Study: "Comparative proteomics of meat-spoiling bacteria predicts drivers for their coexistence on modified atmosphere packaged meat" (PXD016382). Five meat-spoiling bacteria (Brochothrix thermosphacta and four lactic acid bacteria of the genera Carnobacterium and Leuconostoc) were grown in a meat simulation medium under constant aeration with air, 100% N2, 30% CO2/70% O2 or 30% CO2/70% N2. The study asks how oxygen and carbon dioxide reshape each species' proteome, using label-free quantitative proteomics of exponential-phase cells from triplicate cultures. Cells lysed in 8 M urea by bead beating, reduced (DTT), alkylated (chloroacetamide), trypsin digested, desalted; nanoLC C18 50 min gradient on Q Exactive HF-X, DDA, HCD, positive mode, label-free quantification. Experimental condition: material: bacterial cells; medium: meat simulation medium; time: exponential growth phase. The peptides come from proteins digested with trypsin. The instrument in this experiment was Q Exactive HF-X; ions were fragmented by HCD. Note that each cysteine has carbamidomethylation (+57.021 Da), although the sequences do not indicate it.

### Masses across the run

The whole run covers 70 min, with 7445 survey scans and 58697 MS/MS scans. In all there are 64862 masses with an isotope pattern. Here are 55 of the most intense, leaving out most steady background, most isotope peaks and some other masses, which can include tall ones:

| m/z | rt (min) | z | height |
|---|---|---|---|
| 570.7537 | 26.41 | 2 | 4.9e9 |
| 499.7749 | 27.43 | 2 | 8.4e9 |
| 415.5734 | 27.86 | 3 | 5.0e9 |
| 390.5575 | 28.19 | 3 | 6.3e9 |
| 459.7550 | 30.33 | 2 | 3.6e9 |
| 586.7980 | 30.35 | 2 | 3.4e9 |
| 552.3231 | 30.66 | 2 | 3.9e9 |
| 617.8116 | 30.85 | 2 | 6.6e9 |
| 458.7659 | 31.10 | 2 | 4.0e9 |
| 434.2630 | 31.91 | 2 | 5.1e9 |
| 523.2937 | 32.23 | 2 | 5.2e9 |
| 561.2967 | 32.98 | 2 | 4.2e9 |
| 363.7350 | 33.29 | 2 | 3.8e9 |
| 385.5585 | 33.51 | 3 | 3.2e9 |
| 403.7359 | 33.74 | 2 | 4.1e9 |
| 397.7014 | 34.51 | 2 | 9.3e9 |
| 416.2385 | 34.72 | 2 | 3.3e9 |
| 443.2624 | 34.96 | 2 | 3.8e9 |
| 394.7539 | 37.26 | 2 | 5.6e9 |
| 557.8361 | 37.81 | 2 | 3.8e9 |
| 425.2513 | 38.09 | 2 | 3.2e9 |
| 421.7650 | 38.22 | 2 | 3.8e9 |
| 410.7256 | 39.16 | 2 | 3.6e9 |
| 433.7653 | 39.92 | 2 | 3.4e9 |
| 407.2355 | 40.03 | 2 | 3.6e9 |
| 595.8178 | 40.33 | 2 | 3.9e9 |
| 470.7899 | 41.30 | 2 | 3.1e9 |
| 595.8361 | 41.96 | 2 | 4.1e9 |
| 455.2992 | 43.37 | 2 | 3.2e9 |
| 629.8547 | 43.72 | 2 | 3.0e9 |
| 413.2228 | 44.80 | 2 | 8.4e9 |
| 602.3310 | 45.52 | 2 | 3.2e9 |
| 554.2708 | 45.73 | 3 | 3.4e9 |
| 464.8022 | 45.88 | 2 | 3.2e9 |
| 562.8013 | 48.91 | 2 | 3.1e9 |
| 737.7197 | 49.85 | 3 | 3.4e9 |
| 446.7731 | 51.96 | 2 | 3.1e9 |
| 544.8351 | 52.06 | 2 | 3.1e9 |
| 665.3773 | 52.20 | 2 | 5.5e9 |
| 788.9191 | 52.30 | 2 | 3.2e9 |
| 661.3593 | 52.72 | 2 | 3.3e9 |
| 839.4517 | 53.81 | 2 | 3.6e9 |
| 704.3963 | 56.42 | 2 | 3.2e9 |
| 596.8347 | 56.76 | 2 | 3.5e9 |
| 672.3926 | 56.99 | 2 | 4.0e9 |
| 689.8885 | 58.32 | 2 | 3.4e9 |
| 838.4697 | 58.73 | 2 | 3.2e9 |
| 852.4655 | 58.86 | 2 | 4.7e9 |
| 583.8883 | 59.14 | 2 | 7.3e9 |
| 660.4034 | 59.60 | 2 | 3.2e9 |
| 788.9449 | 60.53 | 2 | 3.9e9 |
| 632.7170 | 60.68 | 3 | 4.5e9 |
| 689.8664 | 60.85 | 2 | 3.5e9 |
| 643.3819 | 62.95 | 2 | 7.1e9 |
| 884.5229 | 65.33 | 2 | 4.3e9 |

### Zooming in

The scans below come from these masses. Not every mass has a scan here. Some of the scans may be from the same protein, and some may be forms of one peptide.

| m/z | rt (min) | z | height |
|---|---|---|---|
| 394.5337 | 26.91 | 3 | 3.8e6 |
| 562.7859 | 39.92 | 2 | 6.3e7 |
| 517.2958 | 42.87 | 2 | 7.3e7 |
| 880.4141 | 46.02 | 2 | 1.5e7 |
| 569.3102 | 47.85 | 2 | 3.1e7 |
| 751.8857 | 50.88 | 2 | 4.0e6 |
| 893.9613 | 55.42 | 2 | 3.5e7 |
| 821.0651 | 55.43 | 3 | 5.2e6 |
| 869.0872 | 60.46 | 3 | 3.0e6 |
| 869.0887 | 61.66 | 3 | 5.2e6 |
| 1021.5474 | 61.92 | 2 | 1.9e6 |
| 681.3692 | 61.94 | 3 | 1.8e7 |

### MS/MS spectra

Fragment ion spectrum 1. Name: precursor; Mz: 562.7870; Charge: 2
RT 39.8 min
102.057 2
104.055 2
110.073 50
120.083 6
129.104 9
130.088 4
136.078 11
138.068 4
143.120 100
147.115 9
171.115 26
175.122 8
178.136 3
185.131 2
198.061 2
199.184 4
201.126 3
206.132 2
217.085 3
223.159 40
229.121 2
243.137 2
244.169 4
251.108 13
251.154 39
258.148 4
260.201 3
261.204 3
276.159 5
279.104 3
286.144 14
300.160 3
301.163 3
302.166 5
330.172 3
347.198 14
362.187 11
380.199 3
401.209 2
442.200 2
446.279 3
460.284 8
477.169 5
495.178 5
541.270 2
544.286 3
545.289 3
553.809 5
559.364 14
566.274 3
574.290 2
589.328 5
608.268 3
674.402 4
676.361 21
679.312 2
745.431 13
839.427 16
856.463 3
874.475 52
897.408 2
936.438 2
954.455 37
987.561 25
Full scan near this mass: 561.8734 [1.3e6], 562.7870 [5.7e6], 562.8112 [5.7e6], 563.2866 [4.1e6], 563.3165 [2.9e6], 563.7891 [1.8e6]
Leading candidate: GIDYSEIAEK
Confidence: 0.99
Competing matches: none in contention
From: TatD family deoxyribonuclease (CNY62_06120, A0A1D2KFH0)
Peak assignments:
| m/z | ion |
|---|---|
| 102.057 | imm. E |
| 129.104 | y1-H2O |
| 130.088 | y1-NH3 |
| 136.078 | imm. Y |
| 143.120 | a2 |
| 147.115 | y1 |
| 171.115 | b2 |
| 185.131 | int(IA) |
| 201.126 | int(ID-CO) |
| 217.085 | int(SE) |
| 229.121 | int(ID) |
| 243.137 | int(EI) |
| 251.108 | int(YS) |
| 258.148 | a3 |
| 276.159 | y2 |
| 279.104 | int(DY) |
| 286.144 | b3 |
| 330.172 | y3-NH3 |
| 347.198 | y3 |
| 401.209 | int(SEIA) |
| 460.284 | y4 |
| 495.178 | int(DYSE) |
| 589.328 | y5 |
| 676.361 | y6 |
| 839.427 | y7 |
| 936.438 | y8-H2O |
| 954.455 | y8 |
Looks chimeric with: HLEADLASIR, 2+, precursor 562.81. Ions: y1 175.122, b2 251.154, b3 380.199, y4 446.279, y5 559.364, y7 745.431, y8 874.475, y9 987.561

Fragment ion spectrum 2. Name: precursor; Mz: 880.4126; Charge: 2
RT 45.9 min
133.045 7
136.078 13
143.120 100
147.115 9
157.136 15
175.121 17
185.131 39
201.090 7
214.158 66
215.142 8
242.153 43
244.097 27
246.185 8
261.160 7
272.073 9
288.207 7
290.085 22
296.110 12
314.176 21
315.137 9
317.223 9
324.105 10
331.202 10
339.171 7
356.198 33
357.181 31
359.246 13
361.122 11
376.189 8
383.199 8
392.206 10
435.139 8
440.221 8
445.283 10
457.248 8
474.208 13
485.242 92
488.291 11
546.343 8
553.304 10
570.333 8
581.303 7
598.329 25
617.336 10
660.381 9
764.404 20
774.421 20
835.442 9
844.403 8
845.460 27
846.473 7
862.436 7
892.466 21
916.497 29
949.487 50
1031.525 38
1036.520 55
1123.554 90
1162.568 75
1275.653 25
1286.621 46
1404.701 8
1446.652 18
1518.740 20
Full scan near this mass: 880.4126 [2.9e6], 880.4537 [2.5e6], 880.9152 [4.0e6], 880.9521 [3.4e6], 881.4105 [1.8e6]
Leading candidate: LAECYSSGGAFEEAIR
Confidence: 0.99
Competing matches: none in contention
From: Uncharacterized protein (CNY62_09895, A0A1D2KBA2)
Peak assignments:
| m/z | ion |
|---|---|
| 133.045 | imm. C(cam) |
| 136.078 | imm. Y |
| 157.136 | a2 |
| 175.121 | y1 |
| 185.131 | b2 |
| 288.207 | y2 |
| 314.176 | b3 |
| 359.246 | y3 |
| 361.122 | int(AEC) |
| 474.208 | b4 |
| 488.291 | y4 |
| 617.336 | y5 |
| 764.404 | y6 |
| 835.442 | y7 |
| 892.466 | y8 |
| 949.487 | y9 |
| 1036.520 | y10 |
| 1123.554 | y11 |
| 1286.621 | y12 |
| 1446.652 | y13 |

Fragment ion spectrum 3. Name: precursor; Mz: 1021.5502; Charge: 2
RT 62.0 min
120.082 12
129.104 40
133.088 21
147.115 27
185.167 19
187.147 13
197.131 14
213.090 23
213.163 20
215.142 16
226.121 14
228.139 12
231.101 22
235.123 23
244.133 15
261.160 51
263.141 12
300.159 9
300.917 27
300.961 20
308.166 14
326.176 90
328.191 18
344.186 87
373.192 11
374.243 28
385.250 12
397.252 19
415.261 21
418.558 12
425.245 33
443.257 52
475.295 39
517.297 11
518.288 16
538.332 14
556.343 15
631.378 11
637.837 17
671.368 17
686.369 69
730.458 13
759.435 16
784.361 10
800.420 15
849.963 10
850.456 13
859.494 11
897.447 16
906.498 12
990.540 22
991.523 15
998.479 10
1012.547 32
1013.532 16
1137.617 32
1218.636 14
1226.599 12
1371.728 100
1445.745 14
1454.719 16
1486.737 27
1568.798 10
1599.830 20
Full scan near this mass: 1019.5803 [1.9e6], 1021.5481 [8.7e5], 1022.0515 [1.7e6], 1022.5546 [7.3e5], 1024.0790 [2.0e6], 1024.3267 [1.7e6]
Leading candidate: ETLVLDPHFMEAALTLNK
Confidence: 0.99
Competing matches: none in contention
From: Uncharacterized protein (CNY62_09895, A0A1D2KBA2)
Peak assignments:
| m/z | ion |
|---|---|
| 120.082 | imm. F |
| 129.104 | y1-H2O |
| 147.115 | y1 |
| 185.167 | int(LV-CO) |
| 187.147 | int(TL-CO) |
| 197.131 | int(TL-H2O) |
| 213.090 | b2-H2O |
| 213.163 | int(LV) |
| 215.142 | int(TL) |
| 228.139 | int(LN) |
| 231.101 | b2 |
| 235.123 | int(PH) |
| 244.133 | y2-NH3 |
| 261.160 | y2 |
| 326.176 | b3-H2O |
| 328.191 | int(VLD) |
| 344.186 | b3 |
| 374.243 | y3 |
| 415.261 | a4 |
| 425.245 | b4-H2O |
| 443.257 | b4 |
| 475.295 | y4 |
| 538.332 | b5-H2O |
| 556.343 | b5 |
| 637.837 | y11++ |
| 671.368 | b6 |
| 686.369 | y12++ |
| 730.458 | y7 |
| 800.420 | y14++ |
| 849.963 | y15++ |
| 859.494 | y8 |
| 906.498 | y16++ |
| 990.540 | y9 |
| 1012.547 | p-H2O++ |
| 1137.617 | y10 |
| 1371.728 | y12 |
| 1454.719 | b13 |
| 1486.737 | y13 |
| 1599.830 | y14 |

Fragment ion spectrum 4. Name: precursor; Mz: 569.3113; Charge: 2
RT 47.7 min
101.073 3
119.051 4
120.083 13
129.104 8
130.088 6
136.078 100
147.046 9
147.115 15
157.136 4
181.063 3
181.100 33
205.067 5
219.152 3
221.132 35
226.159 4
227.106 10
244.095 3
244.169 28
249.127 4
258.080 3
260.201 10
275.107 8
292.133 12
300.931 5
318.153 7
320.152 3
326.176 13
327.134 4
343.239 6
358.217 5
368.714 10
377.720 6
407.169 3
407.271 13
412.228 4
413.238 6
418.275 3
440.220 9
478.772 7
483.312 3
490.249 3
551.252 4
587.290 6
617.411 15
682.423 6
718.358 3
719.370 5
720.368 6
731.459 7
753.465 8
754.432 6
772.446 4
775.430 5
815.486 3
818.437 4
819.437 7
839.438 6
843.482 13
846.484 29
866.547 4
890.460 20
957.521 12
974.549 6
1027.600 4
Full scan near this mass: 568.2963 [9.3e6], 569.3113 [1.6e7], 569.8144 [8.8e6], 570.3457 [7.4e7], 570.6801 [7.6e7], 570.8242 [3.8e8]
Leading candidate: YQDNPLFLK
Confidence: 0.99
Competing matches: none in contention
From: Uncharacterized protein (CNY62_09895, A0A1D2KBA2)
Peak assignments:
| m/z | ion |
|---|---|
| 101.073 | imm. Q |
| 120.083 | imm. F |
| 129.104 | y1-H2O |
| 130.088 | y1-NH3 |
| 136.078 | imm. Y |
| 147.115 | y1 |
| 244.095 | int(QD) |
| 260.201 | y2 |
| 275.107 | b2-NH3 |
| 292.133 | b2 |
| 327.134 | int(DNP) |
| 358.217 | int(PLF) |
| 407.271 | y3 |
| 440.220 | int(DNPL) |
| 478.772 | y8-H2O++ |
| 617.411 | y5 |
| 731.459 | y6 |
| 846.484 | y7 |
| 957.521 | y8-NH3 |
| 974.549 | y8 |

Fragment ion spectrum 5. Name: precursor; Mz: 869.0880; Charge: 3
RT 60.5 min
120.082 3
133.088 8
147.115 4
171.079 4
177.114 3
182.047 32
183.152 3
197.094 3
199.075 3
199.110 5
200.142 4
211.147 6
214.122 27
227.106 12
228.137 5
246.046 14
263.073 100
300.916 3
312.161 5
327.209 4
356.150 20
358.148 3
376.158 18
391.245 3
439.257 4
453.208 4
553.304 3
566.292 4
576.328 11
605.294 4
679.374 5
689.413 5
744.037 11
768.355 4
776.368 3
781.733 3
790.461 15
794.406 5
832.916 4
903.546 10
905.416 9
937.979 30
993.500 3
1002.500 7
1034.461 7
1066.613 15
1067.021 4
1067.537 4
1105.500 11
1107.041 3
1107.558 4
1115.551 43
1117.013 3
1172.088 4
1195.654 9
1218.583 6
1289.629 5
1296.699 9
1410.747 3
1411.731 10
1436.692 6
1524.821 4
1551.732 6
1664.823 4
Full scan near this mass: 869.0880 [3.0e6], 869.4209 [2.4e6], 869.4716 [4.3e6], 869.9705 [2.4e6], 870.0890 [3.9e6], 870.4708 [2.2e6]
Leading candidate: DM(ox)LPEEPIIDFALAEHYNQMGR
Confidence: 0.99
Competing matches: none in contention
From: Uncharacterized protein (CNY62_09895, A0A1D2KBA2)
Peak assignments:
| m/z | ion |
|---|---|
| 120.082 | imm. F |
| 183.152 | int(LP-CO) |
| 199.075 | b2-CH4SO |
| 199.110 | int(PE-CO) |
| 211.147 | int(LP) |
| 227.106 | int(PE) |
| 263.073 | b2 |
| 312.161 | b3-CH4SO |
| 356.150 | int(PEE) |
| 358.148 | b3-H2O |
| 376.158 | b3 |
| 439.257 | int(PIID) |
| 453.208 | y7++ |
| 566.292 | int(PEEPI) |
| 605.294 | y5 |
| 679.374 | int(PEEPII) |
| 744.037 | y19+++ |
| 768.355 | y6 |
| 776.368 | y13++ |
| 781.733 | y20+++ |
| 832.916 | y14++ |
| 905.416 | y7 |
| 937.979 | y16++ |
| 993.500 | y17-H2O++ |
| 1002.500 | y17++ |
| 1034.461 | y8 |
| 1067.021 | y18++ |
| 1105.500 | y9 |
| 1107.041 | y19-NH3++ |
| 1115.551 | y19++ |
| 1172.088 | y20++ |
| 1218.583 | y10 |
| 1289.629 | y11 |
| 1436.692 | y12 |
| 1551.732 | y13 |
| 1664.823 | y14 |

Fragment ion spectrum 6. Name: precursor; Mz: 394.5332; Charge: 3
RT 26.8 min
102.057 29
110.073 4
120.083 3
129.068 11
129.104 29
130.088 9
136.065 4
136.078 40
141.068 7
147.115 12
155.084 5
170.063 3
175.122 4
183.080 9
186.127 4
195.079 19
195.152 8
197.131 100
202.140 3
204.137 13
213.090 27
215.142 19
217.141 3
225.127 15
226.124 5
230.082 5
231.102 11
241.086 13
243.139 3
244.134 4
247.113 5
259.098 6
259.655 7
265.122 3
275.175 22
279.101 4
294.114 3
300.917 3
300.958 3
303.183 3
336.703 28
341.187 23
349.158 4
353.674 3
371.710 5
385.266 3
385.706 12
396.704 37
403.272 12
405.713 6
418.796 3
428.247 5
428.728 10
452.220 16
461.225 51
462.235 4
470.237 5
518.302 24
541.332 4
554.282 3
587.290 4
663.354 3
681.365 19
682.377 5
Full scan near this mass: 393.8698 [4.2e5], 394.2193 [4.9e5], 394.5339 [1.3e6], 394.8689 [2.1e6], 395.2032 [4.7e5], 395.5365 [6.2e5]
Leading candidate: ELEEYDKAGK
Confidence: 0.99
Competing matches: none in contention
From: Uncharacterized protein (CNY62_09895, A0A1D2KBA2)
Peak assignments:
| m/z | ion |
|---|---|
| 102.057 | a1 |
| 129.068 | int(AG) |
| 129.104 | y1-H2O |
| 130.088 | y1-NH3 |
| 136.078 | imm. Y |
| 147.115 | y1 |
| 186.127 | y2-H2O |
| 202.140 | y4++ |
| 204.137 | y2 |
| 215.142 | a2 |
| 225.127 | b2-H2O |
| 231.102 | int(EE-CO) |
| 241.086 | int(EE-H2O) |
| 243.139 | b2 |
| 244.134 | int(DK) |
| 259.098 | int(EE) |
| 259.655 | y5++ |
| 275.175 | y3 |
| 279.101 | int(YD) |
| 341.187 | y6++ |
| 396.704 | y7-H2O++ |
| 403.272 | y4 |
| 405.713 | y7++ |
| 461.225 | y8-H2O++ |
| 470.237 | y8++ |
| 518.302 | y5 |
| 663.354 | y6-H2O |
| 681.365 | y6 |

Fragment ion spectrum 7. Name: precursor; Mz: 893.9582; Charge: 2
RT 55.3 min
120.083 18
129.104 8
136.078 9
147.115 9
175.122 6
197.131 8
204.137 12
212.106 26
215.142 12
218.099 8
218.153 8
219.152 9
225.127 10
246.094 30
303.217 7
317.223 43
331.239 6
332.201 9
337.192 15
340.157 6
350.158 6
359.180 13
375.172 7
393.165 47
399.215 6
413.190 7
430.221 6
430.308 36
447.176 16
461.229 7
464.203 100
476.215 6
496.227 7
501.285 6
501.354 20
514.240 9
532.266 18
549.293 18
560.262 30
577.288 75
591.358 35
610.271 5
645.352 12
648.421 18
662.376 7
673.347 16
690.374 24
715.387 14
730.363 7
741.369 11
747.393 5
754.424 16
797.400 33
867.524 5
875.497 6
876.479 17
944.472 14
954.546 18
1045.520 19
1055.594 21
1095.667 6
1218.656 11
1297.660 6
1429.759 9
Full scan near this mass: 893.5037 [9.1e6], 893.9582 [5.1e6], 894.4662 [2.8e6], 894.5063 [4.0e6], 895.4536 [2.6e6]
Leading candidate: ELDPNYTSLYPYLAK
Confidence: 0.99
Competing matches: none in contention
From: Uncharacterized protein (CNY62_09895, A0A1D2KBA2)
Peak assignments:
| m/z | ion |
|---|---|
| 129.104 | y1-H2O |
| 136.078 | imm. Y |
| 147.115 | y1 |
| 215.142 | a2 |
| 218.153 | y2 |
| 225.127 | b2-H2O |
| 331.239 | y3 |
| 340.157 | b3-H2O |
| 591.358 | y5 |
| 715.387 | y12++ |
| 754.424 | y6 |
| 954.546 | y8 |
| 1055.594 | y9 |
| 1218.656 | y10 |
| 1429.759 | y12 |

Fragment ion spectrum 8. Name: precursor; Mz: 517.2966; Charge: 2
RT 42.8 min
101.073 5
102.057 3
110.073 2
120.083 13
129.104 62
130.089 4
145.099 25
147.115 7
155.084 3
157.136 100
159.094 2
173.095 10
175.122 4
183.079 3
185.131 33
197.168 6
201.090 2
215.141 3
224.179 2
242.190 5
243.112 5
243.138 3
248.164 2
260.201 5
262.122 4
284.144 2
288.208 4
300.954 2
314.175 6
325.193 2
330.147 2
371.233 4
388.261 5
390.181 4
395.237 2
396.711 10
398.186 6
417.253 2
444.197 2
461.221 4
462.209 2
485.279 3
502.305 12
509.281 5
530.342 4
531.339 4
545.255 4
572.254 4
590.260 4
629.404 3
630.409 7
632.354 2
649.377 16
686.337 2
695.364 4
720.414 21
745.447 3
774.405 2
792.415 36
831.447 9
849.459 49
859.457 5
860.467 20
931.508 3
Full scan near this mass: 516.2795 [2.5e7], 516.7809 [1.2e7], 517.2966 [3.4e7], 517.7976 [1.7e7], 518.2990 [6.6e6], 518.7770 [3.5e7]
Leading candidate: AIEAFNQLK
Confidence: 0.99
Competing matches: none in contention
From: Uncharacterized protein (CNY62_09895, A0A1D2KBA2)
Peak assignments:
| m/z | ion |
|---|---|
| 101.073 | imm. Q |
| 102.057 | imm. E |
| 120.083 | imm. F |
| 129.104 | y1-H2O |
| 130.089 | y1-NH3 |
| 147.115 | y1 |
| 157.136 | a2 |
| 173.095 | int(EA-CO) |
| 183.079 | int(EA-H2O) |
| 185.131 | b2 |
| 201.090 | int(EA) |
| 215.141 | int(IE-CO) |
| 243.112 | int(NQ) |
| 243.138 | int(IE) |
| 260.201 | y2 |
| 262.122 | int(FN) |
| 314.175 | b3 |
| 325.193 | y5++ |
| 371.233 | y3-NH3 |
| 388.261 | y3 |
| 390.181 | int(FNQ) |
| 461.221 | int(AFNQ) |
| 485.279 | y4-NH3 |
| 502.305 | y4 |
| 632.354 | y5-NH3 |
| 649.377 | y5 |
| 720.414 | y6 |
| 831.447 | y7-H2O |
| 849.459 | y7 |
Looks chimeric with: KIPWNFTK, 2+, precursor 517.30. Ions: b2 242.190, y2 248.164, y3 395.237, y4 509.281, y5 695.364, y6 792.415

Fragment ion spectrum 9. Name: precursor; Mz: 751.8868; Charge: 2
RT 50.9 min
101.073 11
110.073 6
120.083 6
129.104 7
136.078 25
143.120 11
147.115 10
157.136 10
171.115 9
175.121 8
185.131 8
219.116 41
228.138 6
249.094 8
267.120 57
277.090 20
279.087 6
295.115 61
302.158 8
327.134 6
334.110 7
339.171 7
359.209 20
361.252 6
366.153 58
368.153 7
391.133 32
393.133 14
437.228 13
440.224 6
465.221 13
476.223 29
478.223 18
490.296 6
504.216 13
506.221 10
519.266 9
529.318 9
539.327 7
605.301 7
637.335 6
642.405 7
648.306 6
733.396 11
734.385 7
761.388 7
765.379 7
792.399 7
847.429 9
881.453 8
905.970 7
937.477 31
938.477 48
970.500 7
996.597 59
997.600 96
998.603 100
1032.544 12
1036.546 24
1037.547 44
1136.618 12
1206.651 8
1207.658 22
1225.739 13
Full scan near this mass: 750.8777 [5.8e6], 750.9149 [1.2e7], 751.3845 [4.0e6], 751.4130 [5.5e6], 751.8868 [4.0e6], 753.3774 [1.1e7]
Leading candidate: YMAVVGFNEETIK picked at isotope +2
Confidence: 0.99
Competing matches: none in contention
From: TatD family deoxyribonuclease (CNY62_06120, A0A1D2KFH0)
Peak assignments:
| m/z | ion |
|---|---|
| 120.083 | imm. F |
| 129.104 | y1-H2O |
| 136.078 | imm. Y |
| 147.115 | y1 |
| 267.120 | a2 |
| 295.115 | b2 |
| 302.158 | int(MAV) |
| 361.252 | y3 |
| 366.153 | b3 |
| 437.228 | a4 |
| 465.221 | b4 |
| 490.296 | y4 |
| 937.477 | y8 |
| 938.477 | y8 isotope |
| 1036.546 | y9 |
| 1037.547 | y9 isotope |
| 1206.651 | y11 |
| 1207.658 | y11 isotope |

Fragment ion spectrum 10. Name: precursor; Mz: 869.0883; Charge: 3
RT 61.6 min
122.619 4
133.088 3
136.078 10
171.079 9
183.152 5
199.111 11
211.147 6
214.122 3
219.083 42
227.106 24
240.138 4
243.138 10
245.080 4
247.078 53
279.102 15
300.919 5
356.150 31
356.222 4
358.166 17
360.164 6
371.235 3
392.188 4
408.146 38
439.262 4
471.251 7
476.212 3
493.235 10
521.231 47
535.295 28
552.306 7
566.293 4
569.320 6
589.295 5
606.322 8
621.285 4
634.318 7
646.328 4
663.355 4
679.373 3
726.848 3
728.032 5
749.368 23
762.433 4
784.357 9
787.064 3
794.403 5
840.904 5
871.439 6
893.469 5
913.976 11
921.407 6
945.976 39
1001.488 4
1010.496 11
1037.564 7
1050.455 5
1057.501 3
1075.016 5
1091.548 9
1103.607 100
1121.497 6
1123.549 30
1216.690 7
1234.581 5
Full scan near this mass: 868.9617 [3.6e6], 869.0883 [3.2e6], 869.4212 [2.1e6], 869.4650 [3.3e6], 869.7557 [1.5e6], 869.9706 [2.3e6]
Leading candidate: DMLPEEPIIDFALAEHYNQM(ox)GR
Confidence: 0.99
Competing matches: none in contention
From: Uncharacterized protein (CNY62_09895, A0A1D2KBA2)
Peak assignments:
| m/z | ion |
|---|---|
| 136.078 | imm. Y |
| 219.083 | a2 |
| 247.078 | b2 |
| 356.150 | int(PEE) |
| 360.164 | b3 |
| 439.262 | int(PIID) |
| 566.293 | int(PEEPI) |
| 621.285 | y5 |
| 679.373 | int(PEEPII) |
| 726.848 | y12++ |
| 749.368 | y19+++ |
| 784.357 | y13++ |
| 787.064 | y20+++ |
| 840.904 | y14++ |
| 913.976 | y16-CH4SO++ |
| 921.407 | y7 |
| 945.976 | y16++ |
| 1001.488 | y17-H2O++ |
| 1010.496 | y17++ |
| 1050.455 | y8 |
| 1057.501 | y9-CH4SO |
| 1075.016 | y18++ |
| 1091.548 | y19-CH4SO++ |
| 1121.497 | y9 |
| 1123.549 | y19++ |
| 1234.581 | y10 |

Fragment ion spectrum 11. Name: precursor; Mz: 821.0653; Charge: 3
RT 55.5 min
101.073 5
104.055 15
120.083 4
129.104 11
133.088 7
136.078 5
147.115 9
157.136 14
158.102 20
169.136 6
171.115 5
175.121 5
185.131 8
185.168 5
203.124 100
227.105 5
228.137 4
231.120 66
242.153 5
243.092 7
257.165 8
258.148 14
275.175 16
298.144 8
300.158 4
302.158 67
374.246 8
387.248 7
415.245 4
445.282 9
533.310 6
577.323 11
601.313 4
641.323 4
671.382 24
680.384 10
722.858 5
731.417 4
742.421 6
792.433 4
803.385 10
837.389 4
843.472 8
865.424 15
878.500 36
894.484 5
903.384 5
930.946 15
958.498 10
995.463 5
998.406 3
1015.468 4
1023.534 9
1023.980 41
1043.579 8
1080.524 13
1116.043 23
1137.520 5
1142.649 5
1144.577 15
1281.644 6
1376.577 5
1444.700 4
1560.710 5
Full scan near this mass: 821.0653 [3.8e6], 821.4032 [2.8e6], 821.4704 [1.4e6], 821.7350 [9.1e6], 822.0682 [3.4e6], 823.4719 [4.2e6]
Leading candidate: MVALGEMGLDYHWDTAPEAVQK
Confidence: 0.99
Competing matches: none in contention
From: TatD family deoxyribonuclease (CNY62_06120, A0A1D2KFH0)
Peak assignments:
| m/z | ion |
|---|---|
| 101.073 | imm. Q |
| 104.055 | imm. M |
| 129.104 | y1-H2O |
| 136.078 | imm. Y |
| 147.115 | y1 |
| 157.136 | int(AL-CO) |
| 171.115 | int(VA) |
| 185.131 | int(AL) |
| 203.124 | a2 |
| 227.105 | int(PE) |
| 228.137 | int(VQ) |
| 231.120 | b2 |
| 242.153 | int(ALG) |
| 257.165 | y2-H2O |
| 258.148 | y2-NH3 |
| 275.175 | y2 |
| 298.144 | int(APE) |
| 300.158 | int(LGE) |
| 302.158 | b3 |
| 374.246 | y3 |
| 387.248 | a4 |
| 415.245 | b4 |
| 445.282 | y4 |
| 601.313 | b6 |
| 641.323 | y11++ |
| 671.382 | y6 |
| 722.858 | y12++ |
| 742.421 | y7 |
| 843.472 | y8 |
| 865.424 | y15++ |
| 930.946 | y16++ |
| 958.498 | y9 |
| 995.463 | y17++ |
| 1015.468 | y18-NH3++ |
| 1023.980 | y18++ |
| 1080.524 | y19++ |
| 1116.043 | y20++ |
| 1144.577 | y10 |
| 1281.644 | y11 |
| 1444.700 | y12 |

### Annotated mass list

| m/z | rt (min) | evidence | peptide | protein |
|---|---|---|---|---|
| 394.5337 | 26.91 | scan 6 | ELEEYDKAGK | Uncharacterized protein (A0A1D2KBA2) |
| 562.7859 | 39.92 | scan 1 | GIDYSEIAEK | TatD family deoxyribonuclease (A0A1D2KFH0) |
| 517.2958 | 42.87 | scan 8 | AIEAFNQLK | Uncharacterized protein (A0A1D2KBA2) |
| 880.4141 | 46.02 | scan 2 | LAECYSSGGAFEEAIR | Uncharacterized protein (A0A1D2KBA2) |
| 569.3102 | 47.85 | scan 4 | YQDNPLFLK | Uncharacterized protein (A0A1D2KBA2) |
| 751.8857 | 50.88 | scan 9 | YMAVVGFNEETIK picked at isotope +2 | TatD family deoxyribonuclease (A0A1D2KFH0) |
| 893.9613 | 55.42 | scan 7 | ELDPNYTSLYPYLAK | Uncharacterized protein (A0A1D2KBA2) |
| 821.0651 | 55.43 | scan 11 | MVALGEMGLDYHWDTAPEAVQK | TatD family deoxyribonuclease (A0A1D2KFH0) |
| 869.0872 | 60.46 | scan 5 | DM(ox)LPEEPIIDFALAEHYNQMGR | Uncharacterized protein (A0A1D2KBA2) |
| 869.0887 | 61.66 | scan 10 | DMLPEEPIIDFALAEHYNQM(ox)GR | Uncharacterized protein (A0A1D2KBA2) |
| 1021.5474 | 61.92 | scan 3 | ETLVLDPHFMEAALTLNK | Uncharacterized protein (A0A1D2KBA2) |
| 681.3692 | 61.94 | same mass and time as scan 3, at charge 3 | ETLVLDPHFMEAALTLNK | Uncharacterized protein (A0A1D2KBA2) |

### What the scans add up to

- Scans 1, 9 and 11: 3 peptides of TatD family deoxyribonuclease (CNY62_06120, A0A1D2KFH0). These scans cover residues 32-44, 87-108 and 234-243 of its 258 residues.
- Scans 2, 3, 4, 5, 6, 7, 8 and 10: 7 peptides of Uncharacterized protein (CNY62_09895, A0A1D2KBA2). These scans cover residues 128-149, 177-192, 223-246, 297-314, 353-362 and 371-379 of its 422 residues.